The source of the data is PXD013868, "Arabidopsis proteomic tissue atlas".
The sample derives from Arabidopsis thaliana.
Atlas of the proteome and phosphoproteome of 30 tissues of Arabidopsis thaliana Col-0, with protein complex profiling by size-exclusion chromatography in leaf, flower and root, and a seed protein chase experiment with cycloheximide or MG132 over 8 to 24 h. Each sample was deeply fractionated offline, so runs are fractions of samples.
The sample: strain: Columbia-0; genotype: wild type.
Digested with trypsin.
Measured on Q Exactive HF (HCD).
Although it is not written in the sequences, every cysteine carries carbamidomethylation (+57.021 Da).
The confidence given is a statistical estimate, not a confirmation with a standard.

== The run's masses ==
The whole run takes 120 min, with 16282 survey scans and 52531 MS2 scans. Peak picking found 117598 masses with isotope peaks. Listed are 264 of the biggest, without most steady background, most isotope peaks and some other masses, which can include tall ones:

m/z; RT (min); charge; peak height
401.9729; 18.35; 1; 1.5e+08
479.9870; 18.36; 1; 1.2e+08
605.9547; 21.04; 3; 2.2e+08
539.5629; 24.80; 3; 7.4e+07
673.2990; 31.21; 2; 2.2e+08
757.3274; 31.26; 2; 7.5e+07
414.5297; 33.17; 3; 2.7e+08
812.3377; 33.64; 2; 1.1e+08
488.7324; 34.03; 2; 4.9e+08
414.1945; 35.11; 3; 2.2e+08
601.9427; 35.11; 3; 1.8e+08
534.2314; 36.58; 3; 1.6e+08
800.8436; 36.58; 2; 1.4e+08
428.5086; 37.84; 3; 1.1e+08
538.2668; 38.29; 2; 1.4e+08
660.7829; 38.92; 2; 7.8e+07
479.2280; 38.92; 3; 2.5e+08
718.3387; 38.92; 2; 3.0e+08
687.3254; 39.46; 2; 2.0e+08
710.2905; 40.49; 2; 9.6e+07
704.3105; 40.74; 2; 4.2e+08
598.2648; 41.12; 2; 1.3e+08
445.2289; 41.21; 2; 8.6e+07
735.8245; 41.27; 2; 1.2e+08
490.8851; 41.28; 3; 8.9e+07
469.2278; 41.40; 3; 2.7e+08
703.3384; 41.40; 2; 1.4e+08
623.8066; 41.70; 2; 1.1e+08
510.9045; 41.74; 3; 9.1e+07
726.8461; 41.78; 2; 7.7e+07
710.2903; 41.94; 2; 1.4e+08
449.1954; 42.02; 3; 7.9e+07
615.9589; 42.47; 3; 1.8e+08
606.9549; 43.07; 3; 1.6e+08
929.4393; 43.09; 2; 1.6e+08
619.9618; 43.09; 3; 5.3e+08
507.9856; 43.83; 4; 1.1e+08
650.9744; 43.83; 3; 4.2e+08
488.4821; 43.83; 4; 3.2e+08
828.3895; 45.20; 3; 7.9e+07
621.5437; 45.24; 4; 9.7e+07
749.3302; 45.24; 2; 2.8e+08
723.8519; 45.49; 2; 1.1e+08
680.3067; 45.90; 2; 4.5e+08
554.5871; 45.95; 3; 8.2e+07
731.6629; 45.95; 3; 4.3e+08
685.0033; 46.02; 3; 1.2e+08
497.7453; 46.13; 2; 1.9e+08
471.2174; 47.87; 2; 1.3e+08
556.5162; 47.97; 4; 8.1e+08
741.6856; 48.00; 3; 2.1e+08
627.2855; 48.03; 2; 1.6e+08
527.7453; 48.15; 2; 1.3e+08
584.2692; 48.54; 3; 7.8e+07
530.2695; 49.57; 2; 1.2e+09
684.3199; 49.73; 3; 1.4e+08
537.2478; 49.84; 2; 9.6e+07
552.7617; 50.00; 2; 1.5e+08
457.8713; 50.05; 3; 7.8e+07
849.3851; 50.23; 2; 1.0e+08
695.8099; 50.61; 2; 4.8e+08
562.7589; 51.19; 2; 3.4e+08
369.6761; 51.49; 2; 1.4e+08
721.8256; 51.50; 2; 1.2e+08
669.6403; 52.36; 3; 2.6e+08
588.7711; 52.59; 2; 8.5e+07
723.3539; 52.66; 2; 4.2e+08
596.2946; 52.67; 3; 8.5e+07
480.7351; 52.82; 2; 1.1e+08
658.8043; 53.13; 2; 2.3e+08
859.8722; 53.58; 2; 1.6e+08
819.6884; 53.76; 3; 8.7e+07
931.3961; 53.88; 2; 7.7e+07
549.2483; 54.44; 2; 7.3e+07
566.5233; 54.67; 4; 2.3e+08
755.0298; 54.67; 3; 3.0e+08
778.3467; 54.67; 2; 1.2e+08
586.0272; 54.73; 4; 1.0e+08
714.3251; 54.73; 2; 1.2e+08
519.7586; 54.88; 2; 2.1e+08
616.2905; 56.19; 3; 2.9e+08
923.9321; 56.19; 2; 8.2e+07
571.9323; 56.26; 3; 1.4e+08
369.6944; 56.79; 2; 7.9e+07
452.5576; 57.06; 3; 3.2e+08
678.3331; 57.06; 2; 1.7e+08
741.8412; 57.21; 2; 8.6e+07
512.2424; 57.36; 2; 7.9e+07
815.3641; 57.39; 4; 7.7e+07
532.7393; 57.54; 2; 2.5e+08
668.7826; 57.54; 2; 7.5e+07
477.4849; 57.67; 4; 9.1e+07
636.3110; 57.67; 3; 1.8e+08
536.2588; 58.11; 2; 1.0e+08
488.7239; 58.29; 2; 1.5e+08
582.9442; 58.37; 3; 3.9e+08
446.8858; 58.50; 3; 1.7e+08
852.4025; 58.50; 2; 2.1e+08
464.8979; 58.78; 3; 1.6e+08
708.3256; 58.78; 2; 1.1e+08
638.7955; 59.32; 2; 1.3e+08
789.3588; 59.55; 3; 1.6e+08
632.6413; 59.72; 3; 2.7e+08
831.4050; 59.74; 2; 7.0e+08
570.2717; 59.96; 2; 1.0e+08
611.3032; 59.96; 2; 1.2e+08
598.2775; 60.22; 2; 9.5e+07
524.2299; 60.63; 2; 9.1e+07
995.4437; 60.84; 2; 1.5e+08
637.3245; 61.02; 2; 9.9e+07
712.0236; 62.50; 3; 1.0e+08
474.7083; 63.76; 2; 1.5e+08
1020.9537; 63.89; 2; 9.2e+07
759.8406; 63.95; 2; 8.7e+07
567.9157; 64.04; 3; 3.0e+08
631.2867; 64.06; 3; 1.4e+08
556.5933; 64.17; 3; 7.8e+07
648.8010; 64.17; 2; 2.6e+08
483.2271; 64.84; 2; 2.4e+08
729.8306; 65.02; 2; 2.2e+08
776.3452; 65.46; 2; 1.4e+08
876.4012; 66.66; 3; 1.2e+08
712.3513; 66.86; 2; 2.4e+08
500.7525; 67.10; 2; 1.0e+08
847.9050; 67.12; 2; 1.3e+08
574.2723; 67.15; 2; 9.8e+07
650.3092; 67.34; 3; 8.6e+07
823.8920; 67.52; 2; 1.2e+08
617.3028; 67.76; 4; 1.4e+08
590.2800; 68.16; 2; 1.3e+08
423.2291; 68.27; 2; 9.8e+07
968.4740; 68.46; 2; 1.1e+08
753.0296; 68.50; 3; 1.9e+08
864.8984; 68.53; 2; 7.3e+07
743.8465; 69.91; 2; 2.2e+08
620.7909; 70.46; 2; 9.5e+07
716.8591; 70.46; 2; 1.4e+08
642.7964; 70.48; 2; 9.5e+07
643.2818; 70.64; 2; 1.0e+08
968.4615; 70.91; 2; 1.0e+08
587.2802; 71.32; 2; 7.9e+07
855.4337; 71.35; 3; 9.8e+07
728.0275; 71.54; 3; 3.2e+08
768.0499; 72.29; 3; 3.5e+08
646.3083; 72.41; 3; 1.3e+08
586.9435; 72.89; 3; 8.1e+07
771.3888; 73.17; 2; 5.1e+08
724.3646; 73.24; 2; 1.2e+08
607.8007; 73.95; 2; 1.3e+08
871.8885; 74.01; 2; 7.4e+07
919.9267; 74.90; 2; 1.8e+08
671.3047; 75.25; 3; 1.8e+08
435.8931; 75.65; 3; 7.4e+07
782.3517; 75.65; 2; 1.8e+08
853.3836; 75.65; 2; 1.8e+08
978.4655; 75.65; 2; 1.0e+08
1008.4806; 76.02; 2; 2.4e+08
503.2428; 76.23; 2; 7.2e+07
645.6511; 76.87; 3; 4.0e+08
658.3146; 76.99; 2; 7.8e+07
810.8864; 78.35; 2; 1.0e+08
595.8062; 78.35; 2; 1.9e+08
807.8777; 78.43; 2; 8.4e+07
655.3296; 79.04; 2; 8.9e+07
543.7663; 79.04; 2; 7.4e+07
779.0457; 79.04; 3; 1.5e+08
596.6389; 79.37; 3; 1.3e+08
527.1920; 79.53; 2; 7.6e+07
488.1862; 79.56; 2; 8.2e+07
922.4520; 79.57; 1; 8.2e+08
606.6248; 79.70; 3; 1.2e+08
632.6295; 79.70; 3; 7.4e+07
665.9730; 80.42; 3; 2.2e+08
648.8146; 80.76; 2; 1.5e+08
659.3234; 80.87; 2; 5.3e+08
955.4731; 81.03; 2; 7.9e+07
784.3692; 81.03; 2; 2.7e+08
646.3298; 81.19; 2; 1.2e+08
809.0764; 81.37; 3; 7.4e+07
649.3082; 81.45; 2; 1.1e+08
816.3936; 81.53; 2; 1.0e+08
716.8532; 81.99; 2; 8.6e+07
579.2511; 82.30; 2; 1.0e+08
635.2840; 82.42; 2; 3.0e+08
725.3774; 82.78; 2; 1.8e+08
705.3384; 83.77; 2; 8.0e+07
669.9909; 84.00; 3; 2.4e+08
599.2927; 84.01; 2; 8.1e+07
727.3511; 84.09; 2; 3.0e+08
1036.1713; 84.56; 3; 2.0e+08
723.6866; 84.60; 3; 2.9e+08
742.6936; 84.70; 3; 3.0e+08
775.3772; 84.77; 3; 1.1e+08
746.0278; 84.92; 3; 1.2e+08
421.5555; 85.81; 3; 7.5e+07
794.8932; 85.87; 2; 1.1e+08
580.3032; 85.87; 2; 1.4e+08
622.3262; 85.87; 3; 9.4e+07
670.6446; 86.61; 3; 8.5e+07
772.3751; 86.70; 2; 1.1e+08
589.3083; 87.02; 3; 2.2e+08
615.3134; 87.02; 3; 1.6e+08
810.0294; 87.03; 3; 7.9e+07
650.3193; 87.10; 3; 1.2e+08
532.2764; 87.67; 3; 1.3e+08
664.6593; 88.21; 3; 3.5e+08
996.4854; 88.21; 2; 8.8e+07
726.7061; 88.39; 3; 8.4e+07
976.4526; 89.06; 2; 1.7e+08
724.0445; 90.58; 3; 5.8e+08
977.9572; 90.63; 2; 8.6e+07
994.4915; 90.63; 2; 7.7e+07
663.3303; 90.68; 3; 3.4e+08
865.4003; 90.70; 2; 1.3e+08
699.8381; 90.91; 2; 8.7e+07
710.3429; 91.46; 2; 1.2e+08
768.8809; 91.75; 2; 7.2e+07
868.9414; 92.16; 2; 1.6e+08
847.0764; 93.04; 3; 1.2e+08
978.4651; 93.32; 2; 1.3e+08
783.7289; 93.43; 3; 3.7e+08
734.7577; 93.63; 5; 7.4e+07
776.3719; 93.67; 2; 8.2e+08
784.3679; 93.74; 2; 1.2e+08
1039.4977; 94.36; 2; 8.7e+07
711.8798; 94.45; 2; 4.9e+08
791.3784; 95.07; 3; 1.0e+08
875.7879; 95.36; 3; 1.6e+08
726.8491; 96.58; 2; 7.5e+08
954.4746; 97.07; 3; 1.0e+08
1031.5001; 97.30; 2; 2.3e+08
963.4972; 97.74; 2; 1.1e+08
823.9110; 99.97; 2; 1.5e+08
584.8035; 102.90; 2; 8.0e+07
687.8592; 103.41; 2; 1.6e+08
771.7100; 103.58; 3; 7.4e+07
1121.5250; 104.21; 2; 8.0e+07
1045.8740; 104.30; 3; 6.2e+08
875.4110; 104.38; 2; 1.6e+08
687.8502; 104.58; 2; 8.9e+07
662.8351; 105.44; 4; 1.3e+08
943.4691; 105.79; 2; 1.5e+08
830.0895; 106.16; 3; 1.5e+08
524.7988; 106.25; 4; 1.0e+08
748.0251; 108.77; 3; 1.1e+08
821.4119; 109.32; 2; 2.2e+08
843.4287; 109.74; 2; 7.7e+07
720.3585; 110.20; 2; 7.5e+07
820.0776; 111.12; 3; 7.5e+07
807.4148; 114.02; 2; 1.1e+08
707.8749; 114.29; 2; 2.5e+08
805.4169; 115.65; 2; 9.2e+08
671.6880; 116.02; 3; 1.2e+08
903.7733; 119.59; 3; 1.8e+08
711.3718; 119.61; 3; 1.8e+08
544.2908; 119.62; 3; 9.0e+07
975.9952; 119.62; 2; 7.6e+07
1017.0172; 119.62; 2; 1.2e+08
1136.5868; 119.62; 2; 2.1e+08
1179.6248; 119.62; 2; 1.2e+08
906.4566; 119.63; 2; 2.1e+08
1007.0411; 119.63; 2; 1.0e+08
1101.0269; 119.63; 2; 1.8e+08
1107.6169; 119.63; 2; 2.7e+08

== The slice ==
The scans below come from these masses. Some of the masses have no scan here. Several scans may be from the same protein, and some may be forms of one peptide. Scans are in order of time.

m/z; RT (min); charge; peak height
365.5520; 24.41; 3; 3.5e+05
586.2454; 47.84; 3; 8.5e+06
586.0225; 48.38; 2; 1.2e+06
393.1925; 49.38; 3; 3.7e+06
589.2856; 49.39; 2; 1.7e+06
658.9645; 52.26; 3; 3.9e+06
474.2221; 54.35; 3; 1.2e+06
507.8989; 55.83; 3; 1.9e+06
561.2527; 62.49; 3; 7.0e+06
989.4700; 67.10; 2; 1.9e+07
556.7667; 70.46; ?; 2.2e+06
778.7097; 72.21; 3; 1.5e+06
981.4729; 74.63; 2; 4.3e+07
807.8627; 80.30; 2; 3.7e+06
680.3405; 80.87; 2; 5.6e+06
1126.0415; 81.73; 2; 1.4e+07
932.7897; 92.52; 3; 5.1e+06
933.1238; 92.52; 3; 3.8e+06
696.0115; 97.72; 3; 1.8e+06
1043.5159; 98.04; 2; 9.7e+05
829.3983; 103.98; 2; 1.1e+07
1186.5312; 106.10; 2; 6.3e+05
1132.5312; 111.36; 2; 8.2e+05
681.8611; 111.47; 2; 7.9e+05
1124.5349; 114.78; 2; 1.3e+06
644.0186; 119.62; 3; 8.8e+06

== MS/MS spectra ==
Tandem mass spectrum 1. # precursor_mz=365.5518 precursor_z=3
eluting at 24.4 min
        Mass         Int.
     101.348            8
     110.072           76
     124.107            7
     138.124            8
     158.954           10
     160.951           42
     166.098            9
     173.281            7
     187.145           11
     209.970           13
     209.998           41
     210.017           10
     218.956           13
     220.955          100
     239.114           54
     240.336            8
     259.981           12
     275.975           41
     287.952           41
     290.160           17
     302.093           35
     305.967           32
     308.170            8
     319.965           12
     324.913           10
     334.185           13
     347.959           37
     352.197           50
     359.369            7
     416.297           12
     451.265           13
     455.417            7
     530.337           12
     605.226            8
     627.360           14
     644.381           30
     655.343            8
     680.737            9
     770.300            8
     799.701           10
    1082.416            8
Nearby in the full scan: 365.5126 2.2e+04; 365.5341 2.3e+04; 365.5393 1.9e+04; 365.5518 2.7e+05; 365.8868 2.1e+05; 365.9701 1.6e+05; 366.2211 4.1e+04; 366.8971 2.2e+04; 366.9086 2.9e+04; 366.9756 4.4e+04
Best hit: HTLVNNLRK
Assignment confidence: high
From: Putative calcium-transporting ATPase 11, plasma membrane-type (ACA11, Q9M2L4)
Peak assignments: 110.072 (imm H); 239.114 (b(2)); 334.185 (b(3)-H2O); 352.197 (b(3)); 416.297 (y(3)); 451.265 (b(4)); 530.337 (y(4)); 627.360 (y(5)-NH3); 644.381 (y(5))

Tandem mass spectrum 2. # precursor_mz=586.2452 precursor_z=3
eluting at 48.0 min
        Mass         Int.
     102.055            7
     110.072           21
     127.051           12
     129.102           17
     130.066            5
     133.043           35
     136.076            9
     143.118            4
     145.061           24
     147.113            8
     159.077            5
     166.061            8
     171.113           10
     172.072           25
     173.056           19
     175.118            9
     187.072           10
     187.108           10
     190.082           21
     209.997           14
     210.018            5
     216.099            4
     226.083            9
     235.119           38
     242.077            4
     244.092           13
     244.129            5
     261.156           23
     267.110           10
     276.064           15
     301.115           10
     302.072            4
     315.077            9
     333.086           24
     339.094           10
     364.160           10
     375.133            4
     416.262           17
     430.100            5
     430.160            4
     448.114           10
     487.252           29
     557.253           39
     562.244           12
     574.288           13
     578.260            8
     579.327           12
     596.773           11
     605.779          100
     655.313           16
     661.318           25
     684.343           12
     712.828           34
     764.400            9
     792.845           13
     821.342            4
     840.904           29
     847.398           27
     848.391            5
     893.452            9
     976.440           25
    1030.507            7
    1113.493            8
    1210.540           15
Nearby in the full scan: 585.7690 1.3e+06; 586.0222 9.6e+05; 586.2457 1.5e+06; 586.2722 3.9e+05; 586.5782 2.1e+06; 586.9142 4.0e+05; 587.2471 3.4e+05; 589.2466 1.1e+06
Best hit: DGCDVPHEWSSPEGGK
Assignment confidence: high
From: Cytosolic IMP-GMP specific 5-nucleotidase, putative (At1g75210, Q8RWN4)
Peak assignments: 102.055 (imm E); 110.072 (imm H); 129.102 (y(1)-H2O); 133.043 (imm C(cam)); 145.061 (a(2)); 147.113 (y(1)); 159.077 (int(EG-CO)); 173.056 (b(2)); 187.072 (int(EG)); 187.108 (y(2)-NH3); 226.083 (int(EGG-H2O)); 235.119 (int(PH)); 244.092 (int(EGG)); 244.129 (y(5)^2); 261.156 (y(3)); 267.110 (int(HE)); 276.064 (int(CD)); 315.077 (b(3)-H2O); 333.086 (b(3)); 364.160 (int(PHE)); 375.133 (int(CDV)); 430.100 (b(4)-H2O); 448.114 (b(4)); 487.252 (y(5)); 557.253 (y(10)^2); 574.288 (y(6)); 596.773 (y(11)-H2O^2); 605.779 (y(11)^2); 655.313 (y(12)^2); 661.318 (y(7)); 712.828 (y(13)^2); 792.845 (y(14)^2); 821.342 (y(15)^2); 847.398 (y(8)); 976.440 (y(9)); 1113.493 (y(10)); 1210.540 (y(11))

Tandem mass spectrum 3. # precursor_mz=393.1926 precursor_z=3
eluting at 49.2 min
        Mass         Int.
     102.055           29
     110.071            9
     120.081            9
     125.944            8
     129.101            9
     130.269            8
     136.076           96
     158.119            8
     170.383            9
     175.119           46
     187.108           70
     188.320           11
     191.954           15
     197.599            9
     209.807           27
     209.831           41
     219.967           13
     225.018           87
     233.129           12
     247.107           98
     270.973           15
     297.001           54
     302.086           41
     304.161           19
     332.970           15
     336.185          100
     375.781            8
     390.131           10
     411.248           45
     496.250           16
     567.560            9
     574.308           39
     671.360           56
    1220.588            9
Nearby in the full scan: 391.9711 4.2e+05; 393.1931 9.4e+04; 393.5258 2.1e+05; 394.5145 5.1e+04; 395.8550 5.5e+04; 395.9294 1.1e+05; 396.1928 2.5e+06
Best hit: EYDVPYHVR
Assignment confidence: high
From: DNA polymerase epsilon catalytic subunit A (POL2A, F4HW04) (or a close relative)
Peak assignments: 102.055 (a(1)); 110.071 (imm H); 136.076 (imm Y); 175.119 (y(1)); 336.185 (y(5)^2); 390.131 (b(3)-H2O); 411.248 (y(3)); 574.308 (y(4)); 671.360 (y(5))

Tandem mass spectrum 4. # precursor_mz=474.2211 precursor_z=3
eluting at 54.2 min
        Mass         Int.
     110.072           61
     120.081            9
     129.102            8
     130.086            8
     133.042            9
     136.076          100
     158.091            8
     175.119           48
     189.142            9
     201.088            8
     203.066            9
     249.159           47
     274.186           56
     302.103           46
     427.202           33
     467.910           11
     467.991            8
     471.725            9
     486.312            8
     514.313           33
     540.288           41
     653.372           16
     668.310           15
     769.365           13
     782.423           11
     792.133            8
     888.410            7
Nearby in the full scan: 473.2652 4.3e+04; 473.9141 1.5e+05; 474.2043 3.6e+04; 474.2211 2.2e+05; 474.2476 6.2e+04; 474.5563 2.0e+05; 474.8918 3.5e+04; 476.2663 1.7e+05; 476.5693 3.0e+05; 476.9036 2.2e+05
Best hit: LYSDCEILHDR
Assignment confidence: high
From: PX domain-containing protein EREL2 (EREL2, Q8S8D3)
Peak assignments: 110.072 (imm H); 133.042 (imm C(cam)); 136.076 (imm Y); 158.091 (y(1)-NH3); 175.119 (y(1)); 203.066 (int(SD)); 249.159 (a(2)); 427.202 (y(3)); 471.725 (y(7)^2); 540.288 (y(4)); 653.372 (y(5))

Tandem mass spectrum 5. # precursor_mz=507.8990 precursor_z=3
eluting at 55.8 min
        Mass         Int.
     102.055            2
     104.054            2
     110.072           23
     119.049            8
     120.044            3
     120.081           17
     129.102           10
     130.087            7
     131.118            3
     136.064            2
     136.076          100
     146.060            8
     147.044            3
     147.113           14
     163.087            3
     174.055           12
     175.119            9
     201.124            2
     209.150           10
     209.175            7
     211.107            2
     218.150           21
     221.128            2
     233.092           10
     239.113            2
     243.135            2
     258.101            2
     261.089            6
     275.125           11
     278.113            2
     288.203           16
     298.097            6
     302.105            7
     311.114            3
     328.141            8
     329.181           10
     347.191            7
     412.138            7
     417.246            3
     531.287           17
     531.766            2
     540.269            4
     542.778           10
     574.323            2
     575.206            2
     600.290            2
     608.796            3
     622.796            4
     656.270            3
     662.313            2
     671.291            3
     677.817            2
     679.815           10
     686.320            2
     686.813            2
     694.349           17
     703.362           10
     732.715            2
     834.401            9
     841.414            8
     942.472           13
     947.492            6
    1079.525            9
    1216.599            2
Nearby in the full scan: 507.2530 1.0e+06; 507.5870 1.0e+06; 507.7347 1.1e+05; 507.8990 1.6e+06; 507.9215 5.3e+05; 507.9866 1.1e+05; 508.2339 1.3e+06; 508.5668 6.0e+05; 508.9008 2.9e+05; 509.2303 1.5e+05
Best hit: YNCHLMENIEAK
Assignment confidence: high
From: Isopentenyl-diphosphate Delta-isomerase II, chloroplastic (IPP2, Q42553)
Peak assignments: 102.055 (imm E); 104.054 (imm M); 110.072 (imm H); 129.102 (y(1)-H2O); 130.087 (y(1)-NH3); 136.076 (imm Y); 147.113 (y(1)); 201.124 (y(2)-NH3); 218.150 (y(2)); 243.135 (int(IE)); 261.089 (b(2)-NH3); 278.113 (b(2)); 298.097 (int(CH)); 329.181 (y(3)-H2O); 347.191 (y(3)); 412.138 (int(NCH)); 542.778 (y(9)^2); 574.323 (y(5)); 575.206 (b(4)); 622.796 (y(10)^2); 671.291 (y(11)-NH3^2); 679.815 (y(11)^2); 703.362 (y(6)); 834.401 (y(7)); 947.492 (y(8))

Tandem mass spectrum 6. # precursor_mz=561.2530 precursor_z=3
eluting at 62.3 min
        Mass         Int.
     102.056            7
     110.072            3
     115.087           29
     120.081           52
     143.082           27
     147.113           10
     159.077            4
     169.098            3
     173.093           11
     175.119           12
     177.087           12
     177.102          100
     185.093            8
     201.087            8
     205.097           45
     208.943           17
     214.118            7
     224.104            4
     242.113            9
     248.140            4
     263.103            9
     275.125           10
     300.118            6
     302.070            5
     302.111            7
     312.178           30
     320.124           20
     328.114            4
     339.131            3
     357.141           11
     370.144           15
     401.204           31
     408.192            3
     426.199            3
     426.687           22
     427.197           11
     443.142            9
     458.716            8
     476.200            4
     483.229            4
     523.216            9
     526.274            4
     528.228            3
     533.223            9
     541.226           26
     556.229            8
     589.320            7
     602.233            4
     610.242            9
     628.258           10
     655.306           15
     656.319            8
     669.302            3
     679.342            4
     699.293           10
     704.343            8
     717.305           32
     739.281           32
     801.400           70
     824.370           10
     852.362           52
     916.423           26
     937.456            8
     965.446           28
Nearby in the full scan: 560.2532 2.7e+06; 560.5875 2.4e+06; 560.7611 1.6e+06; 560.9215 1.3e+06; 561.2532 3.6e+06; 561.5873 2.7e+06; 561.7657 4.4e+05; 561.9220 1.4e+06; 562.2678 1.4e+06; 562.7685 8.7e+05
Best hit: HHDGYELLPSGPSDSA
Assignment confidence: high
From: Putative calcium-transporting ATPase 11, plasma membrane-type (ACA11, Q9M2L4)
Peak assignments: 102.056 (imm E); 110.072 (imm H); 159.077 (y(2)-H2O); 177.087 (y(2)); 224.104 (int(PSG-H2O)); 242.113 (int(PSG)); 275.125 (b(2)); 300.118 (int(PSD)); 357.141 (int(GPSD)); 370.144 (b(6)^2); 426.199 (int(PSGPS)); 426.687 (b(7)^2); 476.200 (y(5)); 483.229 (b(8)^2); 533.223 (y(6)); 541.226 (int(PSGPSD)); 610.242 (b(5)); 699.293 (y(8)-H2O); 717.305 (y(8)); 739.281 (b(6)); 824.370 (a(7)); 852.362 (b(7)); 937.456 (a(8)); 965.446 (b(8))

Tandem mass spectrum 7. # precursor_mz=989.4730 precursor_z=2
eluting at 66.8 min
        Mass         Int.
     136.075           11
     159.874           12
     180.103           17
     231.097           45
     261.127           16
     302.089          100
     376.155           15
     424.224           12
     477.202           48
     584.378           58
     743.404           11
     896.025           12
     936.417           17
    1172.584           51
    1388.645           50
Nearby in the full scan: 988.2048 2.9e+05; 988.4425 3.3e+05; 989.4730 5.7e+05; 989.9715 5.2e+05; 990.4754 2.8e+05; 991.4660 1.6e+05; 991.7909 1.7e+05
Best hit: LM(+15.99)DTLSEGGEDETPLQVK
Assignment confidence: fairly high
From: Putative calcium-transporting ATPase 11, plasma membrane-type (ACA11, Q9M2L4)
Peak assignments: 231.097 (int(ET)); 261.127 (b(2)); 376.155 (b(3)); 477.202 (b(4)); 584.378 (y(5)); 1172.584 (y(11)); 1388.645 (y(13))

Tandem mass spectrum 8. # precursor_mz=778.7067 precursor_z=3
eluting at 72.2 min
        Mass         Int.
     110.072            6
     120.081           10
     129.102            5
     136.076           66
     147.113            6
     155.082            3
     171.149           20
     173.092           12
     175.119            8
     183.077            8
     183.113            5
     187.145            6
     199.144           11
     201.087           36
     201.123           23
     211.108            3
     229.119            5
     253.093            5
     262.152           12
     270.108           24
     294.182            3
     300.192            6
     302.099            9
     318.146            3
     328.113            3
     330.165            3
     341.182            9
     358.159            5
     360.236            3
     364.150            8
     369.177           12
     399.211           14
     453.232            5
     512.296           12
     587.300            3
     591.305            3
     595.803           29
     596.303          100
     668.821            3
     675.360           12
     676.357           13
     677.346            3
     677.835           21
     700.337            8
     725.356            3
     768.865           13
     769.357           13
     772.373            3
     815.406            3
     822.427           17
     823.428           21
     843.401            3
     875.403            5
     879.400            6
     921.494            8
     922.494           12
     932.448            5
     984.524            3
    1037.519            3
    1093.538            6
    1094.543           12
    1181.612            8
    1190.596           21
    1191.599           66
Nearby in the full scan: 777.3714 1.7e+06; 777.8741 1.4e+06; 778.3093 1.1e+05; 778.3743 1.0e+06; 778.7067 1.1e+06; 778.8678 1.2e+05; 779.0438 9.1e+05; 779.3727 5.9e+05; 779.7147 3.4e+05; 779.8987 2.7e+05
Best hit: EVELIDHQLTEFNM(+15.99)EEGKR isolated at M+1
Assignment confidence: medium
From: Probable LRR receptor-like serine/threonine-protein kinase At1g56140 (At1g56140, C0LGH3), if the peptide is right
Peak assignments: 110.072 (imm H); 120.081 (imm F); 175.119 (y(1)); 201.123 (a(2)); 211.108 (b(2)-H2O); 229.119 (b(2)); 330.165 (a(3)); 358.159 (b(3)); 360.236 (y(3)); 453.232 (b(4)-H2O); 772.373 (prec-H2O^3); 815.406 (y(7)-CH4SO); 843.401 (y(14)-CH4SO^2); 875.403 (y(14)^2); 879.400 (y(7)); 1093.538 (y(18)-H2O^2)

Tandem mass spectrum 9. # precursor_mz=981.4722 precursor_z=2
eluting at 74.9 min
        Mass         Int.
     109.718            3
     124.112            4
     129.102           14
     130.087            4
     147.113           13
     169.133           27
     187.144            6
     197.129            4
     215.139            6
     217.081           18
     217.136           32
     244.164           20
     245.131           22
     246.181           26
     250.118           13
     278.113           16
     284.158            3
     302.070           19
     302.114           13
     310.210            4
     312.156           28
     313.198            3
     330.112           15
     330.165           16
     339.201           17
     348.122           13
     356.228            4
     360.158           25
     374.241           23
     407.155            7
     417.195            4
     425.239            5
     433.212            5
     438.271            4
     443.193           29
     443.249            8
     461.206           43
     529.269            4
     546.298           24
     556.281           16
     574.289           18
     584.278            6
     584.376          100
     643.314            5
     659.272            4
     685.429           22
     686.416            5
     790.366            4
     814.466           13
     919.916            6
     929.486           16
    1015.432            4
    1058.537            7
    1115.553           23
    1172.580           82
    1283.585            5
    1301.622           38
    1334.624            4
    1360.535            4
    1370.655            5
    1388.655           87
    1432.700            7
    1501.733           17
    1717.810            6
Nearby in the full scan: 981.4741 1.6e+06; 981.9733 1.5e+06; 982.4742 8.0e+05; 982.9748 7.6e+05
Against scan 7, this peptide measures about 16.00 Da lighter. The peaks in common include scan 7's y(5), y(11) and y(13). Moved by the same mass: that scan's b(2) to 245.131, b(3) to 360.158, b(4) to 461.206.
Best hit: LMDTLSEGGEDETPLQVK
Assignment confidence: high
From: Putative calcium-transporting ATPase 11, plasma membrane-type (ACA11, Q9M2L4)
Peak assignments: 129.102 (y(1)-H2O); 130.087 (y(1)-NH3); 147.113 (y(1)); 187.144 (int(TL-CO)); 197.129 (int(TL-H2O)); 215.139 (int(TL)); 217.081 (int(DT)); 217.136 (a(2)); 245.131 (b(2)); 246.181 (y(2)); 312.156 (int(DTL-H2O)); 330.112 (int(MDT-H2O)); 330.165 (int(DTL)); 339.201 (int(PLQ)); 348.122 (int(MDT)); 356.228 (y(3)-H2O); 360.158 (b(3)); 374.241 (y(3)); 417.195 (int(DTLS)); 433.212 (a(4)); 438.271 (int(PLQV)); 443.193 (b(4)-H2O); 461.206 (b(4)); 546.298 (a(5)); 556.281 (b(5)-H2O); 574.289 (b(5)); 584.376 (y(5)); 643.314 (b(6)-H2O); 685.429 (y(6)); 790.366 (b(7)); 814.466 (y(7)); 929.486 (y(8)); 1015.432 (b(10)-H2O); 1058.537 (y(9)); 1115.553 (y(10)); 1172.580 (y(11)); 1301.622 (y(12)); 1388.655 (y(13)); 1501.733 (y(14)); 1717.810 (y(16))

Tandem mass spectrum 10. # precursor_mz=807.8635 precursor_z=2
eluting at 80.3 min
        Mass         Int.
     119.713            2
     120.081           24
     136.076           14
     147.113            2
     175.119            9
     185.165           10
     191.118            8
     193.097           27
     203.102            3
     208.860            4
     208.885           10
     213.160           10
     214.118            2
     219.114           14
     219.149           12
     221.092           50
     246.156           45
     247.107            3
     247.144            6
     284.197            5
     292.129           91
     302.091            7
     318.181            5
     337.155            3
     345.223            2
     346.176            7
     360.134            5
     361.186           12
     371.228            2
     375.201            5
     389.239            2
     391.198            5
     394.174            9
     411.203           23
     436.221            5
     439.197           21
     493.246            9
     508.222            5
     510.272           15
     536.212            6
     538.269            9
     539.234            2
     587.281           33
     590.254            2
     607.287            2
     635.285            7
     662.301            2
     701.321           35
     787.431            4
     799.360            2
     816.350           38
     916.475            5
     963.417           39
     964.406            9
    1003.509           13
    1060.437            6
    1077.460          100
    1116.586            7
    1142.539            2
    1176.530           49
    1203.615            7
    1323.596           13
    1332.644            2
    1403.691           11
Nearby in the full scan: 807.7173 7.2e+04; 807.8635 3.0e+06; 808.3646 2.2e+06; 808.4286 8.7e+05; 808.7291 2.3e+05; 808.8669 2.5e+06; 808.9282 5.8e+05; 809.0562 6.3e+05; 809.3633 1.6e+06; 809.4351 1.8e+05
Best hit: GYAFVNFDNPEDAR
Assignment confidence: high
From: Polyadenylate-binding protein 7 (PAB7, Q9ZQA8)
Peak assignments: 120.081 (imm F); 136.076 (imm Y); 175.119 (y(1)); 191.118 (int(AF-CO)); 193.097 (a(2)); 214.118 (int(VN)); 219.114 (int(AF)); 219.149 (int(FV-CO)); 221.092 (b(2)); 246.156 (y(2)); 247.144 (int(FV)); 292.129 (b(3)); 318.181 (int(AFV)); 361.186 (y(3)); 411.203 (a(4)); 439.197 (b(4)); 510.272 (a(5)); 538.269 (b(5)); 539.234 (y(9)^2); 587.281 (y(5)); 635.285 (b(6)-NH3); 662.301 (y(11)^2); 701.321 (y(6)); 816.350 (y(7)); 963.417 (y(8)); 1060.437 (y(9)-NH3); 1077.460 (y(9)); 1176.530 (y(10)); 1323.596 (y(11))

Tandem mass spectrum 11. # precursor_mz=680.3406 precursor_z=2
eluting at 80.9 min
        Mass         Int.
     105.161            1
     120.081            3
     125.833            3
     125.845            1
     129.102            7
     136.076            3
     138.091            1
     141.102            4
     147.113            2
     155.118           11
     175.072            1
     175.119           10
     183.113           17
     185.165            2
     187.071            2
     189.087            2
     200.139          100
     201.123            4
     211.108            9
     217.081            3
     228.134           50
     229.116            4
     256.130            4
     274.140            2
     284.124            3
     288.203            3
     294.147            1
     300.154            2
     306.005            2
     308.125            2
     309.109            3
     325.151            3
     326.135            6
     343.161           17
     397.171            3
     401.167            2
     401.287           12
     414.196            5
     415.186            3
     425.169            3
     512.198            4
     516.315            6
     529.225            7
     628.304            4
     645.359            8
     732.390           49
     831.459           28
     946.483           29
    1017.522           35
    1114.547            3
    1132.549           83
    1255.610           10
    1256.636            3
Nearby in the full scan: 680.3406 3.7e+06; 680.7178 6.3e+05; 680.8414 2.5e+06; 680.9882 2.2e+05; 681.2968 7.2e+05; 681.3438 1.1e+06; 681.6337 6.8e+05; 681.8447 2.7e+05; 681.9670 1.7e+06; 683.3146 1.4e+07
Best hit: NLDADVSEDLLR
Assignment confidence: high
From: Polyadenylate-binding protein 7 (PAB7, Q9ZQA8)
Peak assignments: 175.119 (y(1)); 187.071 (int(DA)); 189.087 (int(SE-CO)); 200.139 (a(2)); 211.108 (b(2)-NH3); 217.081 (int(SE)); 228.134 (b(2)); 288.203 (y(2)); 300.154 (int(LDA)); 325.151 (b(3)-H2O); 326.135 (b(3)-NH3); 343.161 (b(3)); 397.171 (b(4)-NH3); 401.167 (int(DADV)); 401.287 (y(3)); 414.196 (b(4)); 415.186 (int(LDAD)); 512.198 (b(5)-NH3); 516.315 (y(4)); 529.225 (b(5)); 645.359 (y(5)); 732.390 (y(6)); 831.459 (y(7)); 946.483 (y(8)); 1017.522 (y(9)); 1114.547 (y(10)-H2O); 1132.549 (y(10))

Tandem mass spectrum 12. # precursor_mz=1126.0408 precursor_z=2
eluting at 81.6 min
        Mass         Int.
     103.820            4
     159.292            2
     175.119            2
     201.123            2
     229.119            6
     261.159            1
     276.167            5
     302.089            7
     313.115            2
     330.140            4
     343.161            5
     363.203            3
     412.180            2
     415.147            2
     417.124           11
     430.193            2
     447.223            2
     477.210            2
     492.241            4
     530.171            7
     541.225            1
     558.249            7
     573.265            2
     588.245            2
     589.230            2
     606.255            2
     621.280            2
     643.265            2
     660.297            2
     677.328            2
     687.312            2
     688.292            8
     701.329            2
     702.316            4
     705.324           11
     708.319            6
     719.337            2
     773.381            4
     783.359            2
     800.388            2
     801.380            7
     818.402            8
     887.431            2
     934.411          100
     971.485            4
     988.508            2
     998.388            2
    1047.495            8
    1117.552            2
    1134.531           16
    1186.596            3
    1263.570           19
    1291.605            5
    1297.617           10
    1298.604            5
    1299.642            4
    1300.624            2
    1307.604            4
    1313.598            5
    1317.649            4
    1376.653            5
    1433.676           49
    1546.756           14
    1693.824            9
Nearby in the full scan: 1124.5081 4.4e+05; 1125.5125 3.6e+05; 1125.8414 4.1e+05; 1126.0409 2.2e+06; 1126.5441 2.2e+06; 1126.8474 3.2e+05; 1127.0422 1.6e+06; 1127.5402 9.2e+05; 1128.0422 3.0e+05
Best hit: VENSQFIGLESIPESEESTR
Assignment confidence: high
From: tRNA (carboxymethyluridine(34)-5-O)-methyltransferase (TRM9, Q94A09)
Peak assignments: 175.119 (y(1)); 201.123 (a(2)); 229.119 (b(2)); 261.159 (int(FI)); 276.167 (y(2)); 330.140 (int(NSQ)); 343.161 (b(3)); 363.203 (y(3)); 412.180 (b(4)-H2O); 430.193 (b(4)); 477.210 (int(NSQF)); 492.241 (y(4)); 541.225 (b(5)-NH3); 558.249 (b(5)); 621.280 (y(5)); 677.328 (a(6)); 687.312 (b(6)-H2O); 688.292 (b(6)-NH3); 705.324 (b(6)); 708.319 (y(6)); 800.388 (b(7)-H2O); 801.380 (b(7)-NH3); 818.402 (b(7)); 934.411 (y(8)); 971.485 (b(9)-NH3); 988.508 (b(9)); 1047.495 (y(9)); 1117.552 (b(10)); 1134.531 (y(10)); 1263.570 (y(11)); 1376.653 (y(12)); 1433.676 (y(13)); 1546.756 (y(14)); 1693.824 (y(15))

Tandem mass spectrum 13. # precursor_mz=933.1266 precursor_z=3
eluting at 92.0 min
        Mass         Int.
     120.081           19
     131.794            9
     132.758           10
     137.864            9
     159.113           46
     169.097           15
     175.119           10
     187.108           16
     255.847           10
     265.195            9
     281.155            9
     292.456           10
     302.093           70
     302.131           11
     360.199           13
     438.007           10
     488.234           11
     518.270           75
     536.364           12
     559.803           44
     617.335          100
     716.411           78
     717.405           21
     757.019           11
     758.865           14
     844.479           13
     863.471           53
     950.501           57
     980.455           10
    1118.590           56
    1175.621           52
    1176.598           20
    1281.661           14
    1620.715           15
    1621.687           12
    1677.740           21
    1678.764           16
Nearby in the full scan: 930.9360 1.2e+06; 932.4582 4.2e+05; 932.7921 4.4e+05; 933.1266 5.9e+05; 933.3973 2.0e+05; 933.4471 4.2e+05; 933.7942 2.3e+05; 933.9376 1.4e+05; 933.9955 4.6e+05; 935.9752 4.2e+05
Best hit: SVTEAVFEREDEDLGPASFVVSAGQR isolated at M+2
Assignment confidence: fairly high
From: Probable LRR receptor-like serine/threonine-protein kinase At1g56140 (At1g56140, C0LGH3)
Peak assignments: 120.081 (imm F); 159.113 (a(2)); 169.097 (b(2)-H2O); 175.119 (y(1)); 187.108 (b(2)); 302.131 (int(TEA)); 360.199 (y(3)); 488.234 (b(5)); 518.270 (y(5)); 559.803 (y(11)^2); 617.335 (y(6)); 716.411 (y(7)); 863.471 (y(8)); 950.501 (y(9)); 1118.590 (y(11)); 1175.621 (y(12)); 1620.715 (b(14)); 1677.740 (b(15))

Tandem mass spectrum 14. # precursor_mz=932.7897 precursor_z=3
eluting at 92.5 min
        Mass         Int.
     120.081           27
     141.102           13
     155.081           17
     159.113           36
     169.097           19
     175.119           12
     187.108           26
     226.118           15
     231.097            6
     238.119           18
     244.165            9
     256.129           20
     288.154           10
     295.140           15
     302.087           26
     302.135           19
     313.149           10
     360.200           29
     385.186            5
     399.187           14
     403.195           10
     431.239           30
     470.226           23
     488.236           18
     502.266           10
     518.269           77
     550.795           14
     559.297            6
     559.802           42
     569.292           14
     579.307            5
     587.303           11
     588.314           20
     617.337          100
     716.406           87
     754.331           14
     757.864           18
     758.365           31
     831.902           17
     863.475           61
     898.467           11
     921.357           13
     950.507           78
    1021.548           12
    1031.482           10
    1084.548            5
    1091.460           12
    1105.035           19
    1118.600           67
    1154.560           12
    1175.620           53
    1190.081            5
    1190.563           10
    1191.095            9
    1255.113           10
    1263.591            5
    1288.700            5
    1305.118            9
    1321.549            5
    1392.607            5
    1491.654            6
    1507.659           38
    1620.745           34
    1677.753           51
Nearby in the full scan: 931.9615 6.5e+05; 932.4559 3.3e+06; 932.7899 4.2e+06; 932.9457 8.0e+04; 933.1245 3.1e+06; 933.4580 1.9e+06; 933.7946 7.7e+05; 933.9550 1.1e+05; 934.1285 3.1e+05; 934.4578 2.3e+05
Best hit: SVTEAVFEREDEDLGPASFVVSAGQR isolated at M+1
Assignment confidence: high
From: Probable LRR receptor-like serine/threonine-protein kinase At1g56140 (At1g56140, C0LGH3)
Peak assignments: 120.081 (imm F); 155.081 (int(GP)); 159.113 (a(2)); 169.097 (b(2)-H2O); 175.119 (y(1)); 187.108 (b(2)); 226.118 (int(GPA)); 231.097 (int(TE)); 238.119 (int(PAS-H2O)); 256.129 (int(PAS)); 288.154 (b(3)); 302.135 (int(TEA)); 313.149 (int(GPAS)); 360.200 (y(3)); 399.187 (b(4)-H2O); 403.195 (int(PASF)); 431.239 (y(4)); 470.226 (b(5)-H2O); 488.236 (b(5)); 502.266 (y(10)-H2O^2); 518.269 (y(5)); 550.795 (y(11)-H2O^2); 559.802 (y(11)^2); 569.292 (b(6)-H2O); 579.307 (y(12)-H2O^2); 587.303 (b(6)); 588.314 (y(12)^2); 617.337 (y(6)); 716.406 (y(7)); 754.331 (b(13)^2); 863.475 (y(8)); 950.507 (y(9)); 1021.548 (y(10)); 1105.035 (y(20)^2); 1118.600 (y(11)); 1154.560 (y(21)^2); 1175.620 (y(12)); 1190.081 (y(22)^2); 1263.591 (b(11)); 1288.700 (y(13)); 1305.118 (y(24)^2); 1507.659 (b(13)); 1620.745 (b(14)); 1677.753 (b(15))

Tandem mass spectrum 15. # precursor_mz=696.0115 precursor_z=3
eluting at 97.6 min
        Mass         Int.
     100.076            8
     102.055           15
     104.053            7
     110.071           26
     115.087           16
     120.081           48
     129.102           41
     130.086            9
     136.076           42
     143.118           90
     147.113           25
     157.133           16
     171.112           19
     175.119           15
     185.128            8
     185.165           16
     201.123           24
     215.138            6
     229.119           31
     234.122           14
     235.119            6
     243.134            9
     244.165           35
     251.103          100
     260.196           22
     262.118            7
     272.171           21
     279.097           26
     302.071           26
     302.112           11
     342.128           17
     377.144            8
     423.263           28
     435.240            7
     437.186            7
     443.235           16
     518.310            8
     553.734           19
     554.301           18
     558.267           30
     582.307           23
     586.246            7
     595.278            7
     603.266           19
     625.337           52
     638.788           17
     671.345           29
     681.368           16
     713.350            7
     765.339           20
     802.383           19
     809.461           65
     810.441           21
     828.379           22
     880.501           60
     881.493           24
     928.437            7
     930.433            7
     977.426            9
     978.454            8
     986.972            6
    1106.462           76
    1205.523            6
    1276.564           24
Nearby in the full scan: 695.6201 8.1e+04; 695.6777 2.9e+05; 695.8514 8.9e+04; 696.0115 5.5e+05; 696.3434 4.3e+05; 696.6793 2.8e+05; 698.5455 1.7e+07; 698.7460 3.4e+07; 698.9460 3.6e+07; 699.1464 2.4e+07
Best hit: DYDGKVSPDEVALAAMYLK isolated at M+1
Assignment confidence: high
From: Mitochondrial proton/calcium exchanger protein (LETM2, F4IBH5)
Peak assignments: 102.055 (imm E); 104.053 (imm M); 129.102 (y(1)-H2O); 130.086 (y(1)-NH3); 136.076 (imm Y); 143.118 (int(VA-CO)); 147.113 (y(1)); 157.133 (int(AL-CO)); 171.112 (int(VA)); 185.128 (int(AL)); 201.123 (int(EV-CO)); 229.119 (int(EV)); 251.103 (a(2)); 260.196 (y(2)); 279.097 (b(2)); 342.128 (int(PDE)); 423.263 (y(3)); 437.186 (int(AAMY)); 553.734 (b(10)^2); 554.301 (y(4)); 603.266 (b(11)^2); 625.337 (y(5)); 638.788 (b(12)^2); 765.339 (b(7)); 809.461 (y(7)); 880.501 (y(8)); 977.426 (b(9)); 1106.462 (b(10)); 1205.523 (b(11)); 1276.564 (b(12))

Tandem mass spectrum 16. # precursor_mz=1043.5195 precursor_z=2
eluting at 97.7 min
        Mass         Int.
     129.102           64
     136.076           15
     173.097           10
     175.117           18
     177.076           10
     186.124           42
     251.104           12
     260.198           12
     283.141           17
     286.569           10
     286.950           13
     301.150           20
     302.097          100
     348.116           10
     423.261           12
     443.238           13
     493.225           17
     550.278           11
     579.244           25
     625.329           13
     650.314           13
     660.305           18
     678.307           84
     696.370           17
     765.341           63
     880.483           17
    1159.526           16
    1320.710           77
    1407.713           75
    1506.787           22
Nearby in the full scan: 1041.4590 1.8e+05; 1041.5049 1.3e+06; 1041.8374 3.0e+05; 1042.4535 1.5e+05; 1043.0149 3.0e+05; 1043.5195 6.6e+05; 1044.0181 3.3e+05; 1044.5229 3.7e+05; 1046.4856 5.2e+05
Best hit: DYDGKVSPDEVALAAMYLK isolated at M+1
Assignment confidence: fairly high
From: Mitochondrial proton/calcium exchanger protein (LETM2, F4IBH5)
Peak assignments: 129.102 (y(1)-H2O); 136.076 (imm Y); 186.124 (int(GK)); 251.104 (a(2)); 260.198 (y(2)); 301.150 (int(DGK)); 423.261 (y(3)); 579.244 (b(5)); 625.329 (y(5)); 650.314 (a(6)); 660.305 (b(6)-H2O); 678.307 (b(6)); 696.370 (y(6)); 765.341 (b(7)); 880.483 (y(8)); 1320.710 (y(12)); 1407.713 (y(13)); 1506.787 (y(14))

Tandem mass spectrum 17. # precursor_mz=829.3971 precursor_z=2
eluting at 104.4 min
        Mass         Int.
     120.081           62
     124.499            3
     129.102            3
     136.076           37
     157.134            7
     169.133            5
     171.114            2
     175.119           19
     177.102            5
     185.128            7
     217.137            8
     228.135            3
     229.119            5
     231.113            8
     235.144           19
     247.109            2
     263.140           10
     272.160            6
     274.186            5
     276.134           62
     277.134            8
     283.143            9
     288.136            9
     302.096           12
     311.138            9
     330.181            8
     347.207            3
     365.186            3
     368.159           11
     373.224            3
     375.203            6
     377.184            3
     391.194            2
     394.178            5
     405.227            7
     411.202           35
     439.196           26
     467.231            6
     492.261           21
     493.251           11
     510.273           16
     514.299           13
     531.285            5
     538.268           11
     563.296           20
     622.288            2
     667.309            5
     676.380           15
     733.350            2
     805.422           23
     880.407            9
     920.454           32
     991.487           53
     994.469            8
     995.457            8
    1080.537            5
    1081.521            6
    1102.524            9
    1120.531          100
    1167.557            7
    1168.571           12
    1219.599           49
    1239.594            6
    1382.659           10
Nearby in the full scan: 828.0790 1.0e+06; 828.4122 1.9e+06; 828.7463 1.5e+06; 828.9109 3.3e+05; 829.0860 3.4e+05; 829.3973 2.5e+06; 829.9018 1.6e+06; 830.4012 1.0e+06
Best hit: AGFYVEADELASMVR
Assignment confidence: high
From: Putative calcium-transporting ATPase 11, plasma membrane-type (ACA11, Q9M2L4)
Peak assignments: 120.081 (imm F); 136.076 (imm Y); 157.134 (int(LA-CO)); 175.119 (y(1)); 185.128 (int(LA)); 229.119 (int(VE)); 235.144 (int(YV-CO)); 263.140 (int(YV)); 272.160 (int(LAS)); 274.186 (y(2)); 276.134 (b(3)); 283.143 (int(FY-CO)); 311.138 (int(FY)); 368.159 (int(GFY)); 405.227 (y(3)); 411.202 (a(4)); 439.196 (b(4)); 467.231 (int(GFYV)); 492.261 (y(4)); 510.273 (a(5)); 538.268 (b(5)); 563.296 (y(5)); 667.309 (b(6)); 676.380 (y(6)); 805.422 (y(7)); 920.454 (y(8)); 991.487 (y(9)); 1102.524 (y(10)-H2O); 1120.531 (y(10)); 1219.599 (y(11)); 1382.659 (y(12))

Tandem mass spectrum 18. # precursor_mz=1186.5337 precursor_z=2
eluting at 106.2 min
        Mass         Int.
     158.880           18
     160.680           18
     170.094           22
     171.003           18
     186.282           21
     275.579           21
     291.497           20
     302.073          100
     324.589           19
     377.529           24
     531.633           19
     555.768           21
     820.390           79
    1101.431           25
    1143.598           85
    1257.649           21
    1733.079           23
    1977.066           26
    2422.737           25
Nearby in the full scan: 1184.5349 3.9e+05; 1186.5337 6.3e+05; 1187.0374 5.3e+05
Best hit: TCEWFEDFNPLISQNQTSR
Assignment confidence: low
From: Extra-large guanine nucleotide-binding protein 2 (XLG2, C6KIE6), if the peptide is right
Peak assignments: 820.390 (y(7)); 1143.598 (y(10)); 1257.649 (y(11))

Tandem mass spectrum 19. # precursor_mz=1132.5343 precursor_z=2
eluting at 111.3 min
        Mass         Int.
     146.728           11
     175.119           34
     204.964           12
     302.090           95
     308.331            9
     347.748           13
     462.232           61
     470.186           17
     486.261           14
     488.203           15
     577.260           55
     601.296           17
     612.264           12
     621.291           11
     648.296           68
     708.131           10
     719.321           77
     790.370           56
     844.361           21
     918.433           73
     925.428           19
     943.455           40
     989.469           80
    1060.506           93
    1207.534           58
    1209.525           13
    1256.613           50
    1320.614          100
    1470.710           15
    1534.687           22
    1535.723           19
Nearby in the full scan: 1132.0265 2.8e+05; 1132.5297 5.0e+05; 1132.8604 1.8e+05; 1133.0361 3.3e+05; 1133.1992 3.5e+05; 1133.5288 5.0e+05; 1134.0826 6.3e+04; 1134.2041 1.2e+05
Best hit: ISDGDLQDVLM(+15.99)AAQAAADSAER isolated at M+1
Assignment confidence: high
From: Regulator of Vps4 activity in the MVB pathway protein (ISTL1, F4HUX0)
Peak assignments: 175.119 (y(1)); 462.232 (y(4)); 470.186 (b(5)-H2O); 488.203 (b(5)); 577.260 (y(5)); 648.296 (y(6)); 719.321 (y(7)); 790.370 (y(8)); 844.361 (b(8)); 918.433 (y(9)); 925.428 (b(9)-H2O); 943.455 (b(9)); 989.469 (y(10)); 1060.506 (y(11)); 1207.534 (y(12)); 1320.614 (y(13)); 1534.687 (y(15))

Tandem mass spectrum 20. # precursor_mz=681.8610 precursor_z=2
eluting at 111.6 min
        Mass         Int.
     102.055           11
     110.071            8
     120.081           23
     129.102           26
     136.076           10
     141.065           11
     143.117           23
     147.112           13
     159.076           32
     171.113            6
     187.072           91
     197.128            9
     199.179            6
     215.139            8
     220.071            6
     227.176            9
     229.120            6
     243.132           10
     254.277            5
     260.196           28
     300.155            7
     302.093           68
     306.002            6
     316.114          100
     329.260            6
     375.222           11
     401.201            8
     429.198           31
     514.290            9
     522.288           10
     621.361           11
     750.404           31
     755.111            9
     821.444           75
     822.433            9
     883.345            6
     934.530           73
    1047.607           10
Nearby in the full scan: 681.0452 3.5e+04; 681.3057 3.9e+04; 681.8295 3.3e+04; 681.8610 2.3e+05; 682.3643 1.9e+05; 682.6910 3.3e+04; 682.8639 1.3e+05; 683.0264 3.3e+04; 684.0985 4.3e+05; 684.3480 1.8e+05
Best hit: GEEILAEVFDLK
Assignment confidence: high
From: F-box/kelch-repeat protein At2g44630 (At2g44630, O80502)
Peak assignments: 102.055 (imm E); 120.081 (imm F); 129.102 (y(1)-H2O); 147.112 (y(1)); 159.076 (a(2)); 187.072 (b(2)); 199.179 (int(IL-CO)); 215.139 (int(EI-CO)); 227.176 (int(IL)); 229.120 (int(EV)); 243.132 (int(EI)); 260.196 (y(2)); 300.155 (int(AEV)); 316.114 (b(3)); 375.222 (y(3)); 401.201 (a(4)); 429.198 (b(4)); 522.288 (y(4)); 621.361 (y(5)); 750.404 (y(6)); 821.444 (y(7)); 934.530 (y(8)); 1047.607 (y(9))

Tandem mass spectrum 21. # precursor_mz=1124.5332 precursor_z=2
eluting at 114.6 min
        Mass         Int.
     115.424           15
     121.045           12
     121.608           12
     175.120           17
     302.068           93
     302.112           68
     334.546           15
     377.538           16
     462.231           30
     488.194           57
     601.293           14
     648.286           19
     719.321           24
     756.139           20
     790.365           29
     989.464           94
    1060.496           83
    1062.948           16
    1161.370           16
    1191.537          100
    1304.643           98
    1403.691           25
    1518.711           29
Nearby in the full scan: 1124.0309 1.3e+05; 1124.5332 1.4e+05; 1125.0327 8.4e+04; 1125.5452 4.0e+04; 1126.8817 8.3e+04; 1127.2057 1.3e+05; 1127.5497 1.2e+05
Best hit: ISDGDLQDVLMAAQAAADSAER isolated at M+1
Assignment confidence: high
From: Regulator of Vps4 activity in the MVB pathway protein (ISTL1, F4HUX0)
Peak assignments: 175.120 (y(1)); 462.231 (y(4)); 488.194 (b(5)); 601.293 (b(6)); 648.286 (y(6)); 719.321 (y(7)); 790.365 (y(8)); 989.464 (y(10)); 1060.496 (y(11)); 1191.537 (y(12)); 1304.643 (y(13)); 1403.691 (y(14)); 1518.711 (y(15))

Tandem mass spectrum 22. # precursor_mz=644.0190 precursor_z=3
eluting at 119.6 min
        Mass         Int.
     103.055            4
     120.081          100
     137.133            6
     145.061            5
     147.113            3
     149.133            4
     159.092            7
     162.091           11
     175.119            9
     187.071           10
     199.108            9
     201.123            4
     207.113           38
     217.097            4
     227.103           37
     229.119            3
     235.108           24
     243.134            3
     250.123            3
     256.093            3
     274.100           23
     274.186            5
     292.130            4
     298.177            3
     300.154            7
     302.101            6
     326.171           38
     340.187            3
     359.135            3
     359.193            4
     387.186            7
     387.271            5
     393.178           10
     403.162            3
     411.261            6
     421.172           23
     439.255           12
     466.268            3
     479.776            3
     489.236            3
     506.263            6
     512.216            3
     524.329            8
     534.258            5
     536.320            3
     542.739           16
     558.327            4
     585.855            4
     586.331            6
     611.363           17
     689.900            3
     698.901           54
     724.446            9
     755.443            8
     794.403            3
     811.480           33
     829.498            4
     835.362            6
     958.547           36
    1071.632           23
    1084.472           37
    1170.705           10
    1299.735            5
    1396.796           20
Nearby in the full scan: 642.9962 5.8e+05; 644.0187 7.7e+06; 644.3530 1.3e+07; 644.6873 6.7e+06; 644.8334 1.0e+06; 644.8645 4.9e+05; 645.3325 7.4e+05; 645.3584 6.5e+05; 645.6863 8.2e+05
Best hit: FSGEIPEVLFSLSHLVR
Assignment confidence: high
From: Probable inactive receptor kinase At1g48480 (RKL1, Q9LP77)
Peak assignments: 120.081 (imm F); 145.061 (int(SG)); 175.119 (y(1)); 187.071 (int(GE)); 199.108 (int(PE-CO)); 201.123 (int(SL)); 207.113 (a(2)); 217.097 (b(2)-H2O); 227.103 (int(PE)); 229.119 (int(EV)); 235.108 (b(2)); 243.134 (int(EI)); 274.186 (y(2)); 292.130 (b(3)); 300.154 (int(GEI)); 326.171 (int(PEV)); 340.187 (int(EIP)); 387.186 (int(SGEI)); 387.271 (y(3)); 393.178 (a(4)); 403.162 (b(4)-H2O); 421.172 (b(4)); 439.255 (int(IPEV)); 479.776 (y(8)^2); 506.263 (a(5)); 524.329 (y(4)); 534.258 (b(5)); 536.320 (y(9)^2); 585.855 (y(10)^2); 611.363 (y(5)); 689.900 (y(12)-H2O^2); 698.901 (y(12)^2); 724.446 (y(6)); 755.443 (y(13)^2); 811.480 (y(7)); 958.547 (y(8)); 1071.632 (y(9)); 1170.705 (y(10)); 1299.735 (y(11)); 1396.796 (y(12))

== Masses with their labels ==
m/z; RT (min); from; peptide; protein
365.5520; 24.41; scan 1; HTLVNNLRK; ACA11
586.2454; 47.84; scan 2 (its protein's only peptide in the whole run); DGCDVPHEWSSPEGGK; Cytosolic IMP-GMP specific 5-nucleotidase, putative (Q8RWN4) (rests on one peptide)
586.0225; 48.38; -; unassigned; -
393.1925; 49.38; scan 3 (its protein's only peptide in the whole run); EYDVPYHVR; POL2A (or a close relative) (rests on one peptide)
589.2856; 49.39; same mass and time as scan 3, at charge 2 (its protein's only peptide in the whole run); EYDVPYHVR; POL2A (or a close relative) (rests on one peptide)
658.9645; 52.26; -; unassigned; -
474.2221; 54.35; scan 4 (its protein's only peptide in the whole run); LYSDCEILHDR; EREL2 (rests on one peptide)
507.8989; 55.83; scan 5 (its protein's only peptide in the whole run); YNCHLMENIEAK; IPP2 (rests on one peptide)
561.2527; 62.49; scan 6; HHDGYELLPSGPSDSA; ACA11
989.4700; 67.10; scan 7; LM(+15.99)DTLSEGGEDETPLQVK; ACA11
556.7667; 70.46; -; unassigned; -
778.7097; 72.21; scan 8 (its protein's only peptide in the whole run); EVELIDHQLTEFNM(+15.99)EEGKR isolated at M+1 (uncertain); At1g56140, if the peptide is right (rests on one peptide)
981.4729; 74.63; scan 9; LMDTLSEGGEDETPLQVK; ACA11
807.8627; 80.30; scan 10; GYAFVNFDNPEDAR; PAB7
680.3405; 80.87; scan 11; NLDADVSEDLLR; PAB7
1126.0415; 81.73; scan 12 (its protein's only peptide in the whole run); VENSQFIGLESIPESEESTR; TRM9 (rests on one peptide)
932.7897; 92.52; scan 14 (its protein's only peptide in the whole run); SVTEAVFEREDEDLGPASFVVSAGQR isolated at M+1; At1g56140 (rests on one peptide)
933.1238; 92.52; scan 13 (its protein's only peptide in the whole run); SVTEAVFEREDEDLGPASFVVSAGQR isolated at M+2; At1g56140 (rests on one peptide)
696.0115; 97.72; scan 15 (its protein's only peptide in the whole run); DYDGKVSPDEVALAAMYLK isolated at M+1; LETM2 (rests on one peptide)
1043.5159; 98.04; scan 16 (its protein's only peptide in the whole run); DYDGKVSPDEVALAAMYLK isolated at M+1; LETM2 (rests on one peptide)
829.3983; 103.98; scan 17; AGFYVEADELASMVR; ACA11
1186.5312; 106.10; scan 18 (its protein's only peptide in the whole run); TCEWFEDFNPLISQNQTSR (uncertain); XLG2, if the peptide is right (rests on one peptide)
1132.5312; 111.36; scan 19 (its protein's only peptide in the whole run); ISDGDLQDVLM(+15.99)AAQAAADSAER isolated at M+1; ISTL1 (rests on one peptide)
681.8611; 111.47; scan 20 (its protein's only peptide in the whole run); GEEILAEVFDLK; At2g44630 (rests on one peptide)
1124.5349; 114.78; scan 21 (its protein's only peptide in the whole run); ISDGDLQDVLMAAQAAADSAER isolated at M+1; ISTL1 (rests on one peptide)
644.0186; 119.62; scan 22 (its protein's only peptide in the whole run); FSGEIPEVLFSLSHLVR; RKL1 (rests on one peptide)

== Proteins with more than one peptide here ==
- Scans 1, 6, 7, 9 and 17: 4 peptides of Putative calcium-transporting ATPase 11, plasma membrane-type (ACA11, Q9M2L4). These scans cover residues 91-105, 327-344, 728-736 and 1010-1025 of its 1025 residues.
- Scans 10 and 11: 2 peptides of Polyadenylate-binding protein 7 (PAB7, Q9ZQA8). These scans cover residues 207-218 and 242-255 of its 609 residues.